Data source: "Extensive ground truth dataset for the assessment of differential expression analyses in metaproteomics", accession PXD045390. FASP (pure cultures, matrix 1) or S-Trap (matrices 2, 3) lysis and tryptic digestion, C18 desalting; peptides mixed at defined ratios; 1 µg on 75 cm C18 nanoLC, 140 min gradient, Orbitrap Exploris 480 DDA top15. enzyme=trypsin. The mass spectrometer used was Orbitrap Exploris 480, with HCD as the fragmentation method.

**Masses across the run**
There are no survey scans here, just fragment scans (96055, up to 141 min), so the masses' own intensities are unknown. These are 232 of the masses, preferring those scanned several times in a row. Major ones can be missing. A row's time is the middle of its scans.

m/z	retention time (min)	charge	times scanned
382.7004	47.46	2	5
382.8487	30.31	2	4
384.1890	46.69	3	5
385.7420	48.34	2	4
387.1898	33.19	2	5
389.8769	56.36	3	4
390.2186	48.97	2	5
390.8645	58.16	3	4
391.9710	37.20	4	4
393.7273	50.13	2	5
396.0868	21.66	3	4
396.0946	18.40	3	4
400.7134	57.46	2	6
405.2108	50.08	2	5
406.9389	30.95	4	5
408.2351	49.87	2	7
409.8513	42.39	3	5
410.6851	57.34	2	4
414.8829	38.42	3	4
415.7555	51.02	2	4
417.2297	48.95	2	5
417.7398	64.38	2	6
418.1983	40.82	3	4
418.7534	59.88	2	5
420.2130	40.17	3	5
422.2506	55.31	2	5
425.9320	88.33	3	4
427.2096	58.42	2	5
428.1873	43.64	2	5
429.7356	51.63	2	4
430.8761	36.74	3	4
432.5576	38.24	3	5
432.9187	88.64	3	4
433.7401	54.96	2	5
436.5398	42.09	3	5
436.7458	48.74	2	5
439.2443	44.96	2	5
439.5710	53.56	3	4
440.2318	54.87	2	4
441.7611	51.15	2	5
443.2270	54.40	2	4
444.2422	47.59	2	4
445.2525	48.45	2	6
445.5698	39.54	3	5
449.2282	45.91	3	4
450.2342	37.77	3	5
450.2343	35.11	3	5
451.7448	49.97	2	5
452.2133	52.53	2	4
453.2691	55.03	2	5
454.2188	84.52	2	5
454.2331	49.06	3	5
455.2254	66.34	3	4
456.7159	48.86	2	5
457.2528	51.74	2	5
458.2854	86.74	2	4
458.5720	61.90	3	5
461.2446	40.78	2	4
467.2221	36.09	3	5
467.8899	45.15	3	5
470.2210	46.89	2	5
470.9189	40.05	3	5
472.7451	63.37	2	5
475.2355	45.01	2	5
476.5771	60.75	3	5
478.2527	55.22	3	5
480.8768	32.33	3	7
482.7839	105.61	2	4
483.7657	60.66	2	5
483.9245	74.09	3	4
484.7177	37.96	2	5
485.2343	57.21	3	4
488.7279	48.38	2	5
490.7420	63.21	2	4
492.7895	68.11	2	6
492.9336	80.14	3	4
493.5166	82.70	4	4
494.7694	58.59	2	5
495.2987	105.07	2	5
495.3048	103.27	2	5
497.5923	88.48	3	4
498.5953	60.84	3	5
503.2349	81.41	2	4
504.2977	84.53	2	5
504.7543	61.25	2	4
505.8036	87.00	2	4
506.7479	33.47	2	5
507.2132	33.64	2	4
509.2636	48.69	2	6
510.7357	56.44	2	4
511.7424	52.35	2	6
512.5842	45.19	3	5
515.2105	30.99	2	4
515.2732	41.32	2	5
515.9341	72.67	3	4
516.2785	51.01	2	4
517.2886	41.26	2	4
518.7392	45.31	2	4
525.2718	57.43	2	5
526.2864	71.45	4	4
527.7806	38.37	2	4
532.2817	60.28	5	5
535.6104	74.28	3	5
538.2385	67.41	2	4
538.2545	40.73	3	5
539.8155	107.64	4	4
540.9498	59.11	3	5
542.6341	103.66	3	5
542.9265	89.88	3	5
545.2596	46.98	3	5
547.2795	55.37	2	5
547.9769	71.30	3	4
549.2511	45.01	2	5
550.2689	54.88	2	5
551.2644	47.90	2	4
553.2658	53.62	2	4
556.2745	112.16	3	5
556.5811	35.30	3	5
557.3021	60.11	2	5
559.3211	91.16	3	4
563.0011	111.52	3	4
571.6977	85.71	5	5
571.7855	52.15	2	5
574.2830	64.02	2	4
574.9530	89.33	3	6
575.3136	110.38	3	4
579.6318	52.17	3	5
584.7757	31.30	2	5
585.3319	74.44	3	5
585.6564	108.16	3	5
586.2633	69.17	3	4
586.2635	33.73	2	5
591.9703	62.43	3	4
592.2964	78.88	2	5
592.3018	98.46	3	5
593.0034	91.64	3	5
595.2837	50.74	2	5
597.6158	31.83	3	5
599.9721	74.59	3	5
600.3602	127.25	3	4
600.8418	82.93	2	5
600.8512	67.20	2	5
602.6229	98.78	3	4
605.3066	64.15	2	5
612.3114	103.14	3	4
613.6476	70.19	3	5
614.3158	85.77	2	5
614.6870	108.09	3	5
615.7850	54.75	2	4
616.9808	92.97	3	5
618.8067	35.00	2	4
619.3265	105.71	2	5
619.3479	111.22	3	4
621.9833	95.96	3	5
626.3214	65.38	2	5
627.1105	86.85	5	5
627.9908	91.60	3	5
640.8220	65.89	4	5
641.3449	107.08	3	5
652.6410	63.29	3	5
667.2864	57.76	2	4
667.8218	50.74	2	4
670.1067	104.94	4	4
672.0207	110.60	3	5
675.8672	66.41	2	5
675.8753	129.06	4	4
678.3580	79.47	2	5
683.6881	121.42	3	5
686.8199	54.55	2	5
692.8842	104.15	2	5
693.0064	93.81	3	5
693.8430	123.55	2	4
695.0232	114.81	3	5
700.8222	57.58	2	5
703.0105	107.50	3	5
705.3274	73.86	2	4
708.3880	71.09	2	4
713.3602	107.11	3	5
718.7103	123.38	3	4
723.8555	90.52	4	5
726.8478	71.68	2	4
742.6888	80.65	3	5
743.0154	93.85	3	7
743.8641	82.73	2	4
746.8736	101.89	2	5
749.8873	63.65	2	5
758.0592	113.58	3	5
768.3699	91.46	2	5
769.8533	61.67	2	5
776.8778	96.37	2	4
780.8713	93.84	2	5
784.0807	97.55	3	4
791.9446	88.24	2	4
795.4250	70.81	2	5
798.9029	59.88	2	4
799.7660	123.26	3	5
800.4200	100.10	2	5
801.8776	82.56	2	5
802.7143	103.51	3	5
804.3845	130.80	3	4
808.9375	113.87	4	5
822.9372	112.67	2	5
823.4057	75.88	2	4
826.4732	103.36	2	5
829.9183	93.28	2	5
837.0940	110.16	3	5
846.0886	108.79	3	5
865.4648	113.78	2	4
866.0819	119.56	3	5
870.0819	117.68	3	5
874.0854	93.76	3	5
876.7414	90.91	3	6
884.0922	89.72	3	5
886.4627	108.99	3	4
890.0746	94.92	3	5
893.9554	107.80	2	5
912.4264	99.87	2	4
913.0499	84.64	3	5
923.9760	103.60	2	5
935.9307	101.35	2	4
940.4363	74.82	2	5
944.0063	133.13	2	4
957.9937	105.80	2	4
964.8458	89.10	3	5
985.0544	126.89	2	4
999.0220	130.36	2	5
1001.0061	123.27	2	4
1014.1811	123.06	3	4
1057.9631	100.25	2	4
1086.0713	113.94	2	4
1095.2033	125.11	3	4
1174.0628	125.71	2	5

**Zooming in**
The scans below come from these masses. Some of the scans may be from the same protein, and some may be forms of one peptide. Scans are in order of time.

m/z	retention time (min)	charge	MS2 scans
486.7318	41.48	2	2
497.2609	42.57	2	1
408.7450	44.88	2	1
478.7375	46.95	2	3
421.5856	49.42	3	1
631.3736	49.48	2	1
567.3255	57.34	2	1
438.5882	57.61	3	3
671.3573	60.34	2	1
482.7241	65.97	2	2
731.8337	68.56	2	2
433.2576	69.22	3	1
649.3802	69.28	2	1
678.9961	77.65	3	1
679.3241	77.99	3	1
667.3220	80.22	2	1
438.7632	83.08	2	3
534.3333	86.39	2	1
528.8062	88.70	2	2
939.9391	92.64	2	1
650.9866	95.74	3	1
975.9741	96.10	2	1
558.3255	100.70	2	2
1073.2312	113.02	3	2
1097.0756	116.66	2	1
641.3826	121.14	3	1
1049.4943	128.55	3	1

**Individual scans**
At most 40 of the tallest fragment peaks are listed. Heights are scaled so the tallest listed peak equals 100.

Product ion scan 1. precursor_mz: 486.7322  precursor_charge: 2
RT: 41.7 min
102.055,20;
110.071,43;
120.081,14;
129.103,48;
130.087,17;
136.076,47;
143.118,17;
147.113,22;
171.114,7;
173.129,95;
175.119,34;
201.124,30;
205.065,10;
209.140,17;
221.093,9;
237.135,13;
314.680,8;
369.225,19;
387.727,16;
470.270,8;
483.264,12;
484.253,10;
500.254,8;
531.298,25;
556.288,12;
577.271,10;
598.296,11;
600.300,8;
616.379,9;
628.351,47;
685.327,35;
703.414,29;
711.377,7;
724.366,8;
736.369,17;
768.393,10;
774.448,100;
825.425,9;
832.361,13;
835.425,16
Fragment matches: 175.119 [y1], 369.225 [y3], 483.264 [y4], 598.296 [y5], 205.065 [b2], 825.425 [y8], 711.377 [y6]
Sequences that fit:
#1 M(+15.99)GGLDNPPR (prob. 90%)

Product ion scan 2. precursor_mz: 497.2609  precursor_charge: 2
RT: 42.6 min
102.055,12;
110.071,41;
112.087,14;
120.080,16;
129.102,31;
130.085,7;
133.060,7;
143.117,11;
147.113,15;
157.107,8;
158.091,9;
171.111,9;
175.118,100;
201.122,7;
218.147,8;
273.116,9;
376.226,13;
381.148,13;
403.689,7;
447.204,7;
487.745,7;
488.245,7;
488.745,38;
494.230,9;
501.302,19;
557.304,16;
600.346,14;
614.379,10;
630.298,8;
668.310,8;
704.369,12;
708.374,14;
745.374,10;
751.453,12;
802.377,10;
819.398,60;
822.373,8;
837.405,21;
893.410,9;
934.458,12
Fragment matches: 175.118 [y1], 819.398 [b7], 488.745 [p-NH3 2+], 837.405 [y7], 557.304 [b5], 120.080 [imm. F], 112.087 [imm. R-NH3], 708.374 [y6], 704.369 [b6], 102.055 [imm. E], 802.377 [b7-NH3], 273.116 [y2-NH3], 158.091 [y1-NH3], 157.107 [y1-H2O], 488.245 [p-H2O 2+]
Sequences that fit:
#1 RESALFDR (prob. 99%)

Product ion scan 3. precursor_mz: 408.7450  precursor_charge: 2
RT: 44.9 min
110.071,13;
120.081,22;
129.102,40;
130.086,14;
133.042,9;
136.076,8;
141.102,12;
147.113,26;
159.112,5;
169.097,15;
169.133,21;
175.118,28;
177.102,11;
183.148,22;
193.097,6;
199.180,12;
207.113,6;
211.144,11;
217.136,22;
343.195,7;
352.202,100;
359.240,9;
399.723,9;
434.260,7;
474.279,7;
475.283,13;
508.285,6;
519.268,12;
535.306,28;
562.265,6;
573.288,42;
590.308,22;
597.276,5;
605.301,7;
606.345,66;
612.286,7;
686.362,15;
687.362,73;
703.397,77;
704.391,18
Fragment matches: 352.202 [y7 2+], 703.397 [y7], 606.345 [y6], 129.102 [y1-H2O], 535.306 [y5], 147.113 [y1], 183.148 [a2], 169.097 [internal PA], 130.086 [y1-NH3], 141.102 [internal PA-CO], 211.144 [b2], 343.195 [y7-H2O 2+], 434.260 [y4]
Sequences that fit:
#1 LPATSSLK (prob. 99%)

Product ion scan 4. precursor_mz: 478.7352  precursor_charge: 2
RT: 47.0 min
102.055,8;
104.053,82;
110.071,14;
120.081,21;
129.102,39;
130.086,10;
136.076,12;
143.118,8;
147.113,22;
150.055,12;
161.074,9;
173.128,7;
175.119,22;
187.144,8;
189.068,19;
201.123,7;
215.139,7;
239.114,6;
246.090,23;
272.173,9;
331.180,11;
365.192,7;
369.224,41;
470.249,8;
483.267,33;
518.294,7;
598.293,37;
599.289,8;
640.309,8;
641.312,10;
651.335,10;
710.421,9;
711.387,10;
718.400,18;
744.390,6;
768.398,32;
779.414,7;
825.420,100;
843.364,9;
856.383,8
Compared with scan 1, the neutral mass is about 15.99 Da lighter. Shared peaks include that scan's y1, y3, y4, y5 and y8. Shifted by that mass: that scan's b2 to 189.068.
Fragment matches: 825.420 [y8], 104.053 [imm. M], 369.224 [y3], 598.293 [y5], 483.267 [y4], 768.398 [y7], 246.090 [b3], 175.119 [y1], 189.068 [b2], 161.074 [a2], 272.173 [y2]
Sequences that fit:
#1 MGGLDNPPR (prob. 99%)

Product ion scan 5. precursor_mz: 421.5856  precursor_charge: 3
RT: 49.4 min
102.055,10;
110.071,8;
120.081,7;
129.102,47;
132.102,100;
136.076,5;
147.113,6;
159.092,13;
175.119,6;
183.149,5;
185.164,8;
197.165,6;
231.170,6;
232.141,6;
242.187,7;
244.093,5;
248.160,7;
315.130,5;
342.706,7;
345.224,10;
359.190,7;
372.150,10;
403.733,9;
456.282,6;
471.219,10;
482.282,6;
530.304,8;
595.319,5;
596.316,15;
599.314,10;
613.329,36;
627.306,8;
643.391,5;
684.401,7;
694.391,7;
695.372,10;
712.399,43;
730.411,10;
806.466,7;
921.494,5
Fragment matches: 596.316 [y5], 345.224 [y3], 403.733 [y7 2+], 110.071 [imm. H], 242.187 [b2], 806.466 [y7], 482.282 [y4], 175.119 [y1], 456.282 [b4], 921.494 [y8]
Sequences that fit:
#1 KLVDPLNHAVR with an M+1 precursor (prob. 99%)

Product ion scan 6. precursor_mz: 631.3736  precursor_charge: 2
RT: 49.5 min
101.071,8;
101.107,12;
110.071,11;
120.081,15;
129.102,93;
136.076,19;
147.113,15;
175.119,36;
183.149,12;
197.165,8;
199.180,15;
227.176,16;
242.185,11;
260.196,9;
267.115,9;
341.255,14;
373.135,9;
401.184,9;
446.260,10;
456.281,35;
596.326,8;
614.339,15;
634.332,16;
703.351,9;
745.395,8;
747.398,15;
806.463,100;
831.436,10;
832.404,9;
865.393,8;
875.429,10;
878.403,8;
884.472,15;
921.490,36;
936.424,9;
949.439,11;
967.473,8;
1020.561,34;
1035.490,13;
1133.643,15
Fragment matches: 806.463 [y7], 175.119 [y1], 921.490 [y8], 456.281 [b4], 1020.561 [y9], 1133.643 [y10], 341.255 [b3], 101.107 [a1], 110.071 [imm. H], 242.185 [b2], 596.326 [y5]
Sequences that fit:
#1 KLVDPLNHAVR (prob. 99%)

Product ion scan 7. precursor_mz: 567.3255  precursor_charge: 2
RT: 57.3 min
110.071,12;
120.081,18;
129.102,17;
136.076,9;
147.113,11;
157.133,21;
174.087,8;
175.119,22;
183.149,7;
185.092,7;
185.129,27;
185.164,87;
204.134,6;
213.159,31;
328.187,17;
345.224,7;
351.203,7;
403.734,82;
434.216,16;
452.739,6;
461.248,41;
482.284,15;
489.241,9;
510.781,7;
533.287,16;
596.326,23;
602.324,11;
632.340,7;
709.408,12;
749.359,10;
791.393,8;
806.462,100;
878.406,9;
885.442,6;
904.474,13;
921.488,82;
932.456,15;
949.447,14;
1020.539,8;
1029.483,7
Compared with scan 6, the neutral mass is about 128.10 Da lighter. The peaks in common include that scan's y1, y5, y7 and y8. Moved by the same mass: that scan's b3 to 213.159 (b2 here), b4 to 328.187 (b3 here).
Fragment matches: 806.462 [y7], 185.164 [a2], 921.488 [y8], 403.734 [y7 2+], 461.248 [y8 2+], 213.159 [b2], 596.326 [y5], 175.119 [y1], 328.187 [b3], 482.284 [y4], 110.071 [imm. H], 709.408 [y6], 510.781 [y9 2+], 345.224 [y3], 452.739 [y8-NH3 2+]
Sequences that fit:
#1 LVDPLNHAVR (prob. 99%)

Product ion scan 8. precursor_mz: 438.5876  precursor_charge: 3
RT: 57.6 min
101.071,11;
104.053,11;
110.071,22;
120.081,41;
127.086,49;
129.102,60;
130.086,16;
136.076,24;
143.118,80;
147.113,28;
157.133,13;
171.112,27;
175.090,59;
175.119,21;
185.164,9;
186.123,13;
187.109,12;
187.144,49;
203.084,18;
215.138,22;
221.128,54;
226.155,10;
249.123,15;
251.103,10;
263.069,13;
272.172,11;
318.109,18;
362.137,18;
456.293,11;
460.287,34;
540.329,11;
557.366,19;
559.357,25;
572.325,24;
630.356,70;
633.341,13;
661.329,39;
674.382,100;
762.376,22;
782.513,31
Fragment matches: 143.118 [a2], 129.102 [y1-H2O], 782.513 [y7], 147.113 [y1], 171.112 [b2], 572.325 [y10 2+], 557.366 [y5], 362.137 [internal VM(+15.99)D], 130.086 [y1-NH3], 104.053 [imm. M], 540.329 [y10-CH4SO 2+]
Sequences that fit:
#1 AVM(+15.99)DVPKPVTLK (prob. 90%)
Likely also present: AMDVTLAR (2+), giving 175.119 [y1], 203.084 [b2], 318.109 [b3], 460.287 [y4], 559.357 [y5], 674.382 [y6]

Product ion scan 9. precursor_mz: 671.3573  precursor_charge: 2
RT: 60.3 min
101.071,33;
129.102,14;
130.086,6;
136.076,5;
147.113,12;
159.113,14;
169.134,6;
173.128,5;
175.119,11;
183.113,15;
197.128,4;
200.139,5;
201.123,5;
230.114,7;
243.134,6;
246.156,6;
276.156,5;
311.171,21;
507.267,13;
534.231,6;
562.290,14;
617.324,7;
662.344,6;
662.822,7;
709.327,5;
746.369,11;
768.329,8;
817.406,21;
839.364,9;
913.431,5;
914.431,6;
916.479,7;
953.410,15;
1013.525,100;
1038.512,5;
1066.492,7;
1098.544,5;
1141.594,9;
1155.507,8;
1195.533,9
Fragment matches: 1013.525 [y9], 101.071 [imm. Q], 311.171 [b3-H2O], 817.406 [y7], 183.113 [b2-H2O], 562.290 [y10-H2O 2+], 507.267 [y9 2+], 175.119 [y1], 746.369 [y6], 1141.594 [y10], 916.479 [y8], 617.324 [y5], 230.114 [internal TQ], 243.134 [internal EI], 246.156 [y2], 662.344 [p-H2O 2+], 169.134 [internal PV-CO], 201.123 [b2], 173.128 [a2], 197.128 [internal PV]
Sequences that fit:
#1 VTQPVAEEIEAR (prob. 99%)
Likely also present: RFDDYAANLEK (2+), giving 147.113 [y1], 276.156 [y2], 534.231 [b4], 768.329 [b6], 839.364 [b7], 953.410 [b8], 1066.492 [b9], 1195.533 [b10]

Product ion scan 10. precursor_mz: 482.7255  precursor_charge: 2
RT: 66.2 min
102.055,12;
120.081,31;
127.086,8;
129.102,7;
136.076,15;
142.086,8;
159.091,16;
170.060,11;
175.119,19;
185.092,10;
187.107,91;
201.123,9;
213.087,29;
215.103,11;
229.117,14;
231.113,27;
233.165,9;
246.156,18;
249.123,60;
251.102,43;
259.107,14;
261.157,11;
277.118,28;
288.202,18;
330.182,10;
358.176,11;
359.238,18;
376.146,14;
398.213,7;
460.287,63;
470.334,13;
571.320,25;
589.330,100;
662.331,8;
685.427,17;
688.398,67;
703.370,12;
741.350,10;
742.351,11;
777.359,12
Fragment matches: 175.119 [y1], 288.202 [y2], 159.091 [imm. W], 777.359 [y6], 662.331 [y5]
Sequences that fit:
#1 WDC(+57.02)VDIR with an M+1 precursor (prob. 85%)

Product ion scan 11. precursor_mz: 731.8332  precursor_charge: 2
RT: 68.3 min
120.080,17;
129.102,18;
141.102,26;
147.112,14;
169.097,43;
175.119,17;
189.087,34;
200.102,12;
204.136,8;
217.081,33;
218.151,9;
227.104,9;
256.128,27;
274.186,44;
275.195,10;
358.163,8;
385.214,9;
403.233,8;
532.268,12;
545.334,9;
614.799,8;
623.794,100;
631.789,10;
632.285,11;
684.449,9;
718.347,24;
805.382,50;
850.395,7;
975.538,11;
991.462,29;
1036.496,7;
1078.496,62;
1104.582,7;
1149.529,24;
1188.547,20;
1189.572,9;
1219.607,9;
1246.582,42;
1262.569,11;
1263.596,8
Fragment matches: 623.794 [y10 2+], 1078.496 [y8], 805.382 [y6], 169.097 [internal PA], 1246.582 [y10], 189.087 [a2], 217.081 [b2], 991.462 [y7], 256.128 [internal PAS], 141.102 [internal PA-CO], 718.347 [y5], 1149.529 [y9], 129.102 [y1-H2O], 147.112 [y1], 532.268 [y4], 227.104 [internal EP], 403.233 [y3]
Sequences that fit:
#1 SEPASWSWEQQK (prob. 99%)

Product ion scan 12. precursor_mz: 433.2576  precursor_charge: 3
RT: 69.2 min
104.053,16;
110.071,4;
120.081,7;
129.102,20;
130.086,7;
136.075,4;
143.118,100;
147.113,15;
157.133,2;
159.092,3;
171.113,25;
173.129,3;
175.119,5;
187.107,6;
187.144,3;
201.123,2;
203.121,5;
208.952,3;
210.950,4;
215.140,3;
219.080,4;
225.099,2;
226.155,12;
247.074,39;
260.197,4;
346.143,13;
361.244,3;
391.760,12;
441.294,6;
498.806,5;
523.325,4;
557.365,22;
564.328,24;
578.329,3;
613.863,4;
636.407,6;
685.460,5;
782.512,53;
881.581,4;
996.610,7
Relative to scan 8, this peptide measures about 15.99 Da lighter. Shared peaks include scan 8's b2, y1, y5 and y7. Shifted by that mass, divided by the ion's charge: that scan's y10 2+ to 564.328.
Fragment matches: 143.118 [a2], 782.512 [y7], 247.074 [internal MD], 171.113 [b2], 564.328 [y10 2+], 557.365 [y5], 129.102 [y1-H2O], 104.053 [imm. M], 147.113 [y1], 346.143 [internal VMD], 391.760 [y7 2+], 226.155 [internal PK], 130.086 [y1-NH3], 996.610 [y9], 441.294 [y8 2+], 636.407 [internal PKPVTL], 685.460 [y6], 498.806 [y9 2+], 219.080 [internal MD-CO], 613.863 [y11 2+], 260.197 [y2], 881.581 [y8], 523.325 [internal PKPVT], 361.244 [y3], 187.144 [internal TL-CO], 215.140 [internal TL], 173.129 [internal VT-CO], 201.123 [internal VT]
Sequences that fit:
#1 AVMDVPKPVTLK (prob. 99%)

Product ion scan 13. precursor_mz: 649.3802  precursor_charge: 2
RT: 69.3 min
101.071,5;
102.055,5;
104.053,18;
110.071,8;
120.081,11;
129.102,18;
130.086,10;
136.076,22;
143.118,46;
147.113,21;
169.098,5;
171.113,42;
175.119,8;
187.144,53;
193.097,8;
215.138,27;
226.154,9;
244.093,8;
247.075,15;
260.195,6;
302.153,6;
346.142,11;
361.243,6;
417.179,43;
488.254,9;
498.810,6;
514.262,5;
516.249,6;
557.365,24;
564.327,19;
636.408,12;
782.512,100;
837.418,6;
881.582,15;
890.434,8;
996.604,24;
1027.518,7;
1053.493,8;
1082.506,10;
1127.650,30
The same neutral mass as scan 12, in a different charge state and at about the same time. Recurring here: that scan's y2, y3, y5, y7, y8, y9, y9 2+ and y10 2+.
Fragment matches: 782.512 [y7], 187.144 [internal TL-CO], 143.118 [a2], 417.179 [b4], 171.113 [b2], 1127.650 [y10], 215.138 [internal TL], 996.604 [y9], 557.365 [y5], 147.113 [y1], 564.327 [y10 2+], 104.053 [imm. M], 129.102 [y1-H2O], 881.582 [y8], 247.075 [internal MD], 636.408 [internal PKPVTL], 346.142 [internal VMD], 130.086 [y1-NH3], 488.254 [a5], 226.154 [internal PK], 302.153 [b3], 516.249 [b5], 498.810 [y9 2+], 260.195 [y2], 361.243 [y3]
Sequences that fit:
#1 AVMDVPKPVTLK (prob. 99%)

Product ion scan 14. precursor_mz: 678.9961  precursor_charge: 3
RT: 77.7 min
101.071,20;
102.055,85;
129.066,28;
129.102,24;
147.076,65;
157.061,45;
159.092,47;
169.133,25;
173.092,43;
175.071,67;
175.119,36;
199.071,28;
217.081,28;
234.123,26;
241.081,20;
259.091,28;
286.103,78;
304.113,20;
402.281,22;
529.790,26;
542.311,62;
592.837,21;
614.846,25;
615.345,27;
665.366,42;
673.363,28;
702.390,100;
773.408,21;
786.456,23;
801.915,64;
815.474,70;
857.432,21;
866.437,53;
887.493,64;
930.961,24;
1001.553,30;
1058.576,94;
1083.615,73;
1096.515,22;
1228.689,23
Fragment matches: 702.390 [y6], 1058.576 [y9], 102.055 [imm. E], 286.103 [b3-H2O], 815.474 [y7], 175.071 [b2], 147.076 [a2], 801.915 [y15 2+], 866.437 [y16 2+], 159.092 [imm. W], 157.061 [b2-H2O], 665.366 [y12 2+], 175.119 [y1], 1001.553 [y8], 259.091 [internal EE], 199.071 [internal SE-H2O], 217.081 [internal SE], 615.345 [y11 2+ isotope], 529.790 [y9 2+], 614.846 [y11 2+], 930.961 [y17 2+], 1228.689 [y11], 402.281 [y3], 857.432 [y16-H2O 2+], 773.408 [y14 2+], 241.081 [internal EE-H2O], 304.113 [b3]
Sequences that fit:
#1 SSEEGSETGLGWINADVKR (prob. 99%)

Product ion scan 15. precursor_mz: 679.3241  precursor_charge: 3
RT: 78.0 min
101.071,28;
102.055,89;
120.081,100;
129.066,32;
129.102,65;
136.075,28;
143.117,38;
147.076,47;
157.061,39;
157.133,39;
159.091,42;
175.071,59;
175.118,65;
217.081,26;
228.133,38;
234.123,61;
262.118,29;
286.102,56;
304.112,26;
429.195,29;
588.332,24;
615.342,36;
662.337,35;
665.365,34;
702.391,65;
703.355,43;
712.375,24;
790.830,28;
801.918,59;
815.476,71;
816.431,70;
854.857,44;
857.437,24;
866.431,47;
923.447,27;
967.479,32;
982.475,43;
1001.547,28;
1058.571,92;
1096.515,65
Fragment matches: 1058.571 [y9], 102.055 [imm. E], 815.476 [y7], 702.391 [y6], 175.118 [y1], 175.071 [b2], 801.918 [y15 2+], 286.102 [b3-H2O], 866.431 [y16 2+], 147.076 [a2], 159.091 [imm. W], 157.061 [b2-H2O], 228.133 [internal IN], 665.365 [y12 2+], 1001.547 [y8], 304.112 [b3], 217.081 [internal SE], 857.437 [y16-H2O 2+]
Sequences that fit:
#1 SSEEGSETGLGWINADVKR with an M+1 precursor (prob. 90%)

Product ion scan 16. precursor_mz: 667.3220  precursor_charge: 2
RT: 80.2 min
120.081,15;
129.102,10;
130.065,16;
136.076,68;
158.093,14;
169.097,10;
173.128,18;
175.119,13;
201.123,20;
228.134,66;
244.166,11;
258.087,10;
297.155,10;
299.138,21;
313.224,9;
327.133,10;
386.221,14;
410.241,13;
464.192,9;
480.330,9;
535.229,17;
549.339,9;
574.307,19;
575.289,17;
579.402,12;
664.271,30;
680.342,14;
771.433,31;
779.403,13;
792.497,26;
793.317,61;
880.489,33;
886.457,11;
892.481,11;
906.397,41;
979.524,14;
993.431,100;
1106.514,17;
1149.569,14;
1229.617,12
Fragment matches: 993.431 [y8], 228.134 [b3], 793.317 [y6], 906.397 [y7], 664.271 [y5], 201.123 [internal LS], 173.128 [internal LS-CO], 1106.514 [y9], 535.229 [y4], 158.093 [y1-NH3], 410.241 [b5-H2O], 175.119 [y1], 464.192 [y3]
Sequences that fit:
#1 GGLLSLEEAC(+57.02)ER (prob. 99%)
Likely also present: RIPIVADDYADPAAGTGAVK (3+), giving 480.330 [b4], 771.433 [y9], 880.489 [b8], 886.457 [y10], 1229.617 [b11]

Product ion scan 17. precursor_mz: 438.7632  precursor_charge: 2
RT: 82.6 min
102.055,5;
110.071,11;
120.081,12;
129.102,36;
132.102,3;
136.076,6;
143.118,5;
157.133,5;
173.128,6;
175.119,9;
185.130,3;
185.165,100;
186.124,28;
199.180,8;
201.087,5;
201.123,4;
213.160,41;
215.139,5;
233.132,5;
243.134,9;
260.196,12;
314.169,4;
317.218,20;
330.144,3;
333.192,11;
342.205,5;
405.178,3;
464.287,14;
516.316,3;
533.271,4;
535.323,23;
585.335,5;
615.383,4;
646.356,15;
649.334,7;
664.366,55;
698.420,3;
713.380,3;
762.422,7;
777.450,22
Fragment matches: 185.165 [a2], 664.366 [y6], 213.160 [b2], 186.124 [internal GK], 535.323 [y5], 777.450 [y7], 317.218 [y3], 646.356 [y6-H2O], 464.287 [y4], 120.081 [imm. F], 260.196 [y2], 333.192 [internal FGK], 243.134 [internal LE], 215.139 [internal LE-CO], 201.087 [internal EA], 102.055 [imm. E], 342.205 [b3], 314.169 [internal LEA], 405.178 [internal EAFG], 132.102 [y1]
Sequences that fit:
#1 VLEAFGKL (prob. 99%)

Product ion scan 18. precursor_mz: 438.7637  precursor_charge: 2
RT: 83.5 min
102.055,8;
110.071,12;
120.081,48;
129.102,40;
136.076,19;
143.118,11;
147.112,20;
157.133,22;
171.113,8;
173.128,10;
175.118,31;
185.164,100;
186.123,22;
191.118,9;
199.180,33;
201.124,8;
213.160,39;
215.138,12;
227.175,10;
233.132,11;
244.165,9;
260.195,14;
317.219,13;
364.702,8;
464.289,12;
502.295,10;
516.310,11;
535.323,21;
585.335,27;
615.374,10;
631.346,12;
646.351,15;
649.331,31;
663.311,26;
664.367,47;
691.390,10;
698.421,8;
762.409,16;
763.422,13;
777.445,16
Same precursor as scan 17. Recurring here: scan 17's b2, y2, y3, y4, y5, y6 and y7.
Fragment matches: 185.164 [a2], 120.081 [imm. F], 664.367 [y6], 213.160 [b2], 186.123 [internal GK], 535.323 [y5], 777.445 [y7], 646.351 [y6-H2O], 260.195 [y2], 317.219 [y3], 464.289 [y4], 102.055 [imm. E], 364.702 [b7-NH3 2+]
Sequences that fit:
#1 VLEAFGKL (prob. 99%)

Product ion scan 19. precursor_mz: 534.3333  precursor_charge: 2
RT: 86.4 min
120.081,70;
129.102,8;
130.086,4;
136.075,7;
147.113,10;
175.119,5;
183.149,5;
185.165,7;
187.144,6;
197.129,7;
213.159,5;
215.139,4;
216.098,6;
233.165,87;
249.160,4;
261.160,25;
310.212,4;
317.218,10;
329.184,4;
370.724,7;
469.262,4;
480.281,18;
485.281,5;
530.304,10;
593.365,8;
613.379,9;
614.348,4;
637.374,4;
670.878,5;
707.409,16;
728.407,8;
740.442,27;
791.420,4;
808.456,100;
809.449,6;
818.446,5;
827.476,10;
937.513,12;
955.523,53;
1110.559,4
Fragment matches: 740.442 [y8], 530.304 [y6], 370.724 [y8 2+], 197.129 [b2-H2O], 187.144 [a2], 175.119 [y1], 215.139 [b2], 310.212 [b3-H2O]
Sequences that fit:
#1 LTLPIGGAAVR (prob. 70%)
Likely also present: IFTNIYGLK (2+), giving 147.113 [y1], 261.160 [b2], 317.218 [y3], 480.281 [y4], 593.365 [y5], 707.409 [y6], 808.456 [y7], 955.523 [y8]

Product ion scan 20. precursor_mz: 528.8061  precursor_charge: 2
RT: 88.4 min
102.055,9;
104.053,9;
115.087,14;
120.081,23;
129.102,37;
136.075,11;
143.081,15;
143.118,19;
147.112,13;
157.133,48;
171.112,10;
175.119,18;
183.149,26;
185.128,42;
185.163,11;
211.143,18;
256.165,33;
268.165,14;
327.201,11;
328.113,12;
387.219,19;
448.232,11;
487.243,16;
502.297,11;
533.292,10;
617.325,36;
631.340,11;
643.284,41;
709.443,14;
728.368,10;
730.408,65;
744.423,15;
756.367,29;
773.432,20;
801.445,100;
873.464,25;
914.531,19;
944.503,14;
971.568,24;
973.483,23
Fragment matches: 801.445 [y7], 730.408 [y6], 617.325 [y5], 256.165 [b3], 914.531 [y8], 175.119 [y1], 143.081 [b2], 115.087 [a2], 327.201 [b4], 502.297 [y4]
Sequences that fit:
#1 AAIALDDVIR (prob. 99%)
Likely also present: MERPELPIGLPDDIEEKK (4+), giving 147.112 [y1], 533.292 [y4], 643.284 [b5], 756.367 [b6], 973.483 [y8]

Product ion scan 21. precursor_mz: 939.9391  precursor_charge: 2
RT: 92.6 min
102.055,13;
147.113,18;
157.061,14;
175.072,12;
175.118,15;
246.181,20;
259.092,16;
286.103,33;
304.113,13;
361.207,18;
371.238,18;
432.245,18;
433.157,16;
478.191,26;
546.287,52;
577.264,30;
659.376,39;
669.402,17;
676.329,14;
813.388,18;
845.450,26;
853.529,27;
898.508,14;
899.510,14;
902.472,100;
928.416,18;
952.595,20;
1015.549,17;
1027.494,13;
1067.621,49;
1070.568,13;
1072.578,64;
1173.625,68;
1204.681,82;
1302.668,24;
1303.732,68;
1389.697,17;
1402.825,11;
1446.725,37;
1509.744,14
Compared with scan 14, this peptide measures about 156.10 Da lighter. Shared peaks include that scan's b2 and b3. Shifted by that mass: that scan's y3 to 246.181 (y2 here), y6 to 546.287 (y5 here), y7 to 659.376 (y6 here), y8 to 845.450 (y7 here), y9 to 902.472 (y8 here).
Fragment matches: 902.472 [y8], 1173.625 [y11], 1072.578 [y10], 546.287 [y5], 659.376 [y6], 1446.725 [y14], 286.103 [b3-H2O], 845.450 [y7], 1302.668 [y12], 246.181 [y2], 147.113 [y1], 361.207 [y3], 432.245 [y4], 1015.549 [y9], 1389.697 [y13], 433.157 [b4], 259.092 [internal EE], 157.061 [b2-H2O], 304.113 [b3], 102.055 [imm. E], 175.072 [b2]
Sequences that fit:
#1 SSEEGSETGLGWINADVK (prob. 99%)
Likely also present: AYDQVVHDVAIQGLPVR (2+), giving 175.118 [y1], 371.238 [y3], 478.191 [b4], 577.264 [b5], 669.402 [y6], 676.329 [b6], 813.388 [b7], 853.529 [y8], 928.416 [b8], 952.595 [y9], 1067.621 [y10], 1204.681 [y11]

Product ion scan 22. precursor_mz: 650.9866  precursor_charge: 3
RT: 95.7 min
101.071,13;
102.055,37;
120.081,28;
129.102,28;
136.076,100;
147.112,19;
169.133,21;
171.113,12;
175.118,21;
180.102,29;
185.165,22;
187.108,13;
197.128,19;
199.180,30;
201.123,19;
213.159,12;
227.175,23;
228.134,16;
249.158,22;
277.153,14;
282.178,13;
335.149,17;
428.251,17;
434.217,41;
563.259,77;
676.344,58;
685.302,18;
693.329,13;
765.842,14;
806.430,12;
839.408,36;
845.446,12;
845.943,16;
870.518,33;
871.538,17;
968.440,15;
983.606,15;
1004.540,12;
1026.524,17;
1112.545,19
Fragment matches: 136.076 [imm. Y], 563.259 [y4], 676.344 [y5], 434.217 [y3], 102.055 [imm. E], 839.408 [y6], 249.158 [internal YL-CO], 175.118 [y1], 169.133 [internal PV-CO], 197.128 [internal PV], 1112.545 [b10], 201.123 [b2], 685.302 [internal PVTEEE], 335.149 [y2], 428.251 [b4], 228.134 [internal VQ], 968.440 [y7], 277.153 [internal YL], 101.071 [imm. Q], 282.178 [b3-H2O], 187.108 [internal SV]
Sequences that fit:
#1 LSVQPVTEEEYLEVC(+57.02)R (prob. 99%)

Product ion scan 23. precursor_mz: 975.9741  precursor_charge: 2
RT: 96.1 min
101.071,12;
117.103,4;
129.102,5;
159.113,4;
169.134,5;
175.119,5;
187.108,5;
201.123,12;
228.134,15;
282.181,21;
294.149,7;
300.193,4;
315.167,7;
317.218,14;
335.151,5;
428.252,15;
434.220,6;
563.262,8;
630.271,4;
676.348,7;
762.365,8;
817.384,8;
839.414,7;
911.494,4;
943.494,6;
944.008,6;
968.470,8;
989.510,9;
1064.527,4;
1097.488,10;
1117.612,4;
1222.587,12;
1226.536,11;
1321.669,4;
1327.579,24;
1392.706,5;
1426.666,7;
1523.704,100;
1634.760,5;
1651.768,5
The same neutral mass as scan 22, in a different charge state and at about the same time. Shared peaks include scan 22's b2, b4, y1, y2, y3, y4, y5 and y6.
Fragment matches: 1523.704 [y12], 1327.579 [y10], 282.181 [b3-H2O], 228.134 [internal VQ], 428.252 [b4], 201.123 [b2], 101.071 [imm. Q], 1226.536 [y9], 1097.488 [y8], 817.384 [y13-H2O 2+], 762.365 [y12 2+], 563.262 [y4], 1426.666 [y11], 839.414 [y6], 315.167 [internal SVQ], 676.348 [y5], 434.220 [y3], 335.151 [y2], 1634.760 [y13-NH3], 1651.768 [y13], 187.108 [internal SV], 175.119 [y1], 300.193 [b3], 159.113 [internal SV-CO]
Sequences that fit:
#1 LSVQPVTEEEYLEVC(+57.02)R (prob. 99%)

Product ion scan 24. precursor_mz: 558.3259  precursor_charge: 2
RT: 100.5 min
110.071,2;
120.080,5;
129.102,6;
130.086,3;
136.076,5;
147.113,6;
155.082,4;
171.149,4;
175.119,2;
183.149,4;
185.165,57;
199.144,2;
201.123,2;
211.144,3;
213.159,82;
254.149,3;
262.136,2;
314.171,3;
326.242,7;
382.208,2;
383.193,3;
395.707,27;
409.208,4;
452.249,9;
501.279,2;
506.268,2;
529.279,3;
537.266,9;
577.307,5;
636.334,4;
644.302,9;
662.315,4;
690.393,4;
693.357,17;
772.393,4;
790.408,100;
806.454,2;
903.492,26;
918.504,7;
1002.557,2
Fragment matches: 790.408 [y8], 213.159 [b2], 185.165 [a2], 395.707 [y8 2+], 903.492 [y9], 693.357 [y7], 537.266 [y5], 452.249 [y9 2+], 326.242 [b3], 147.113 [y1], 129.102 [y1-H2O], 120.080 [imm. F], 183.149 [internal LP-CO], 772.393 [y8-H2O], 636.334 [y6], 155.082 [internal PG], 409.208 [y3], 211.144 [internal LP], 529.279 [internal PGVGAF], 130.086 [y1-NH3], 254.149 [internal PGV], 262.136 [y2], 382.208 [internal PGVGA], 1002.557 [y10]
Sequences that fit:
#1 LVLPGVGAFDK (prob. 99%)

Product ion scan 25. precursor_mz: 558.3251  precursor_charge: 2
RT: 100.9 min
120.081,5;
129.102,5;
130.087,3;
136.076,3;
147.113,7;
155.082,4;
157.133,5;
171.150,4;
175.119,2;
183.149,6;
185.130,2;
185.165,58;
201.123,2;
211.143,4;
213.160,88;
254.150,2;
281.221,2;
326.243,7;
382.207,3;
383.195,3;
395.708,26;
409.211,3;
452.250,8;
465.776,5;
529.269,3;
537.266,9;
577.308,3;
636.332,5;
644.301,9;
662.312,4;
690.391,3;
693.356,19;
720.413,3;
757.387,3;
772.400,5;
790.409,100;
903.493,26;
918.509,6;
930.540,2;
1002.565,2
The same precursor as scan 24 and at about the same time. Shared peaks include that scan's y5, y6, y7, y8, y8 2+, y9, y9 2+ and y10.
Fragment matches: 790.409 [y8], 213.160 [b2], 185.165 [a2], 903.493 [y9], 395.708 [y8 2+], 693.356 [y7], 537.266 [y5], 452.250 [y9 2+], 147.113 [y1], 326.243 [b3], 183.149 [internal LP-CO], 120.081 [imm. F], 129.102 [y1-H2O], 636.332 [y6], 772.400 [y8-H2O], 211.143 [internal LP], 155.082 [internal PG], 409.211 [y3], 130.087 [y1-NH3], 382.207 [internal PGVGA], 1002.565 [y10], 254.150 [internal PGV]
Sequences that fit:
#1 LVLPGVGAFDK (prob. 99%)

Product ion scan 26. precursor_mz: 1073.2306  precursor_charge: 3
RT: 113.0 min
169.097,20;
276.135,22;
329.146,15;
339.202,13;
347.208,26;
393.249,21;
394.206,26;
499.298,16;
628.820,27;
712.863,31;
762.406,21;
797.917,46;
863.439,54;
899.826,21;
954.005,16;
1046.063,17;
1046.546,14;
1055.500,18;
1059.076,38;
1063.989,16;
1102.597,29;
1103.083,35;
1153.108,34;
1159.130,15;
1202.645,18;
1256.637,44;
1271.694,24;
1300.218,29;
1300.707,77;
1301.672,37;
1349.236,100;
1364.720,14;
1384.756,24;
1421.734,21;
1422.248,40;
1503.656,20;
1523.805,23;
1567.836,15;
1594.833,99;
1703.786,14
Fragment matches: none made
Sequences that fit: no confident match

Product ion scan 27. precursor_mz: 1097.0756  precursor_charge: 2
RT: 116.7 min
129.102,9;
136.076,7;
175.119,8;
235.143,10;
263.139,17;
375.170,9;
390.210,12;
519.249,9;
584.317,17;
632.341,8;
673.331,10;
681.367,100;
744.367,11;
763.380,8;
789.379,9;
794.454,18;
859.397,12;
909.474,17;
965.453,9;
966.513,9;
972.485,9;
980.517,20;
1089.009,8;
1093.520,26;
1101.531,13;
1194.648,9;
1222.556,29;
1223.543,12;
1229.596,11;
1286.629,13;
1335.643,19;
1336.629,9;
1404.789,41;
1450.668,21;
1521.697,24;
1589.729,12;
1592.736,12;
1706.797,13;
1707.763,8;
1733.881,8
Fragment matches: 681.367 [y6], 1404.789 [y13], 980.517 [y9], 794.454 [y7], 909.474 [y8], 263.139 [b2], 584.317 [y5], 390.210 [y3], 235.143 [a2], 789.379 [b8], 1194.648 [y11], 175.119 [y1], 136.076 [imm. Y]
Sequences that fit:
#1 YVIGPDGSPLTIADLPPPNTR (prob. 99%)
Likely also present: MKDLNAADIEGAMAMIEGSAR (2+), giving 375.170 [b3], 519.249 [y5], 632.341 [y6], 673.331 [b6], 744.367 [b7], 763.380 [y7], 859.397 [b8], 965.453 [y9], 972.485 [b9], 1093.520 [y11], 1101.531 [b10], 1222.556 [y12], 1335.643 [y13], 1450.668 [y14], 1521.697 [y15], 1592.736 [y16]

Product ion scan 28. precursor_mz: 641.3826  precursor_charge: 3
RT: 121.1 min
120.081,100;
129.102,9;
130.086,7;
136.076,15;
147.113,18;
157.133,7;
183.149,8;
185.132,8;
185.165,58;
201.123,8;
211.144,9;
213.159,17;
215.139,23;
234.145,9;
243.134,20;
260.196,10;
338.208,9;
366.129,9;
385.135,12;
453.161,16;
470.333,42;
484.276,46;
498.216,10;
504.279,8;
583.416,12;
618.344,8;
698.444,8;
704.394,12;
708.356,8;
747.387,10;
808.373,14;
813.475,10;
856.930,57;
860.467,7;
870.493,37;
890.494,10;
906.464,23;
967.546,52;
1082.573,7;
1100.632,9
Fragment matches: 704.394 [y6], 890.494 [y8], 1100.632 [y10], 504.279 [y4], 157.133 [a2]
Sequences that fit:
#1 ALATALAPLPLSVTVVETR (prob. 90%)
Likely also present: ELLSSYDFPGDDIPIIK (3+), giving 147.113 [y1], 243.134 [b2], 260.196 [y2], 470.333 [y4], 583.416 [y5], 698.444 [y6], 808.373 [b7], 813.475 [y7], 870.493 [y8], 967.546 [y9]

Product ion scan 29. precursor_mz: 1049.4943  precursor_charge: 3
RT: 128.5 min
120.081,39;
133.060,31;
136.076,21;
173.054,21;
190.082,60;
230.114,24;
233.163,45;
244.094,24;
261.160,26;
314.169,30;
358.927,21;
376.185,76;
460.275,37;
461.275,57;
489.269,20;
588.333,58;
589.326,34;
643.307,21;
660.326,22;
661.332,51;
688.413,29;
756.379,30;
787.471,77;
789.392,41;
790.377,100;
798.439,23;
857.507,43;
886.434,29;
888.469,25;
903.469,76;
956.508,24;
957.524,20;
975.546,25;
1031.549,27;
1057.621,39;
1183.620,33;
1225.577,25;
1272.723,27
Fragment matches: none made
Sequences that fit: no reliable match
Several fragments fit a peptide of similar m/z: ALEIAEEKEAVAQFGSSDSGASLGDILGAALK (3+), giving 314.169 [b3], 756.379 [b7], 857.507 [y9], 1057.621 [y11], 1183.620 [b11], 1272.723 [y14]

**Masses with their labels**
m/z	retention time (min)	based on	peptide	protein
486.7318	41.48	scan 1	M(+15.99)GGLDNPPR	EVE domain-containing protein (Q1MAR1)
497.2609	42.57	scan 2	RESALFDR	hisH2
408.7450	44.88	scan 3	LPATSSLK	hisH2
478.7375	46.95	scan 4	MGGLDNPPR	EVE domain-containing protein (Q1MAR1)
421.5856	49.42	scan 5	KLVDPLNHAVR with an M+1 precursor	hisH2
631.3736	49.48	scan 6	KLVDPLNHAVR	hisH2
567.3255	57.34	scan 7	LVDPLNHAVR	hisH2
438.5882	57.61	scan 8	AVM(+15.99)DVPKPVTLK	EVE domain-containing protein (Q1MAR1)
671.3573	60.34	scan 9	VTQPVAEEIEAR	xdhC
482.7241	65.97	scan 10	WDC(+57.02)VDIR with an M+1 precursor	EVE domain-containing protein (Q1MAR1)
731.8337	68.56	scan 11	SEPASWSWEQQK	EVE domain-containing protein (Q1MAR1)
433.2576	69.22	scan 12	AVMDVPKPVTLK	EVE domain-containing protein (Q1MAR1)
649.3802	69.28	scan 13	AVMDVPKPVTLK	EVE domain-containing protein (Q1MAR1)
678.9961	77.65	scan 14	SSEEGSETGLGWINADVKR	hisH2
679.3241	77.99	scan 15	SSEEGSETGLGWINADVKR with an M+1 precursor	hisH2
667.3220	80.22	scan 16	GGLLSLEEAC(+57.02)ER	DUF1153 domain-containing protein (Q1MCT6)
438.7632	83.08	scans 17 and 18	VLEAFGKL	hisH2
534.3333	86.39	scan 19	LTLPIGGAAVR (uncertain)	xdhC, if the peptide is right
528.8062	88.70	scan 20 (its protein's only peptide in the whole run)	AAIALDDVIR	Type II toxin-antitoxin system RelE/ParE family toxin (Q1M6Z2) (rests on one peptide)
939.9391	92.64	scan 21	SSEEGSETGLGWINADVK	hisH2
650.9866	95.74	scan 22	LSVQPVTEEEYLEVC(+57.02)R	EVE domain-containing protein (Q1MAR1)
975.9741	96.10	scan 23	LSVQPVTEEEYLEVC(+57.02)R	EVE domain-containing protein (Q1MAR1)
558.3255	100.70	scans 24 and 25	LVLPGVGAFDK	hisH2
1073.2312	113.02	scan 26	unknown	-
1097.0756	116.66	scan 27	YVIGPDGSPLTIADLPPPNTR	DUF1153 domain-containing protein (Q1MCT6)
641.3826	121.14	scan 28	ALATALAPLPLSVTVVETR	xdhC
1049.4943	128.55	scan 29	unknown	-

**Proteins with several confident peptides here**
- Scans 1, 4, 8, 10, 11, 12, 13, 22 and 23: 5 peptides of EVE domain-containing protein (RL4491, Q1MAR1, Rhizobium johnstonii). These scans cover residues 8-19, 82-100 and 119-143 of its 143 residues.
- Scans 2, 3, 5, 6, 7, 14, 15, 17, 18, 21, 24 and 25: 8 peptides of Imidazole glycerol phosphate synthase subunit HisH (hisH2, Q7WYR1, Rhizobium johnstonii). These scans cover residues 41-51, 60-70, 89-107, 110-117, 130-137 and 196-203 of its 203 residues.
- Scans 9 and 28: 2 peptides of Xanthine dehydrogenase cofactor insertion (xdhC, Q1MDB7, Rhizobium johnstonii). These scans cover residues 94-105 and 127-145 of its 271 residues. Scan 19 may belong here too.
- Scans 16 and 27: 2 peptides of DUF1153 domain-containing protein (RL3754, Q1MCT6, Rhizobium johnstonii). These scans cover residues 11-31 and 47-58 of its 91 residues.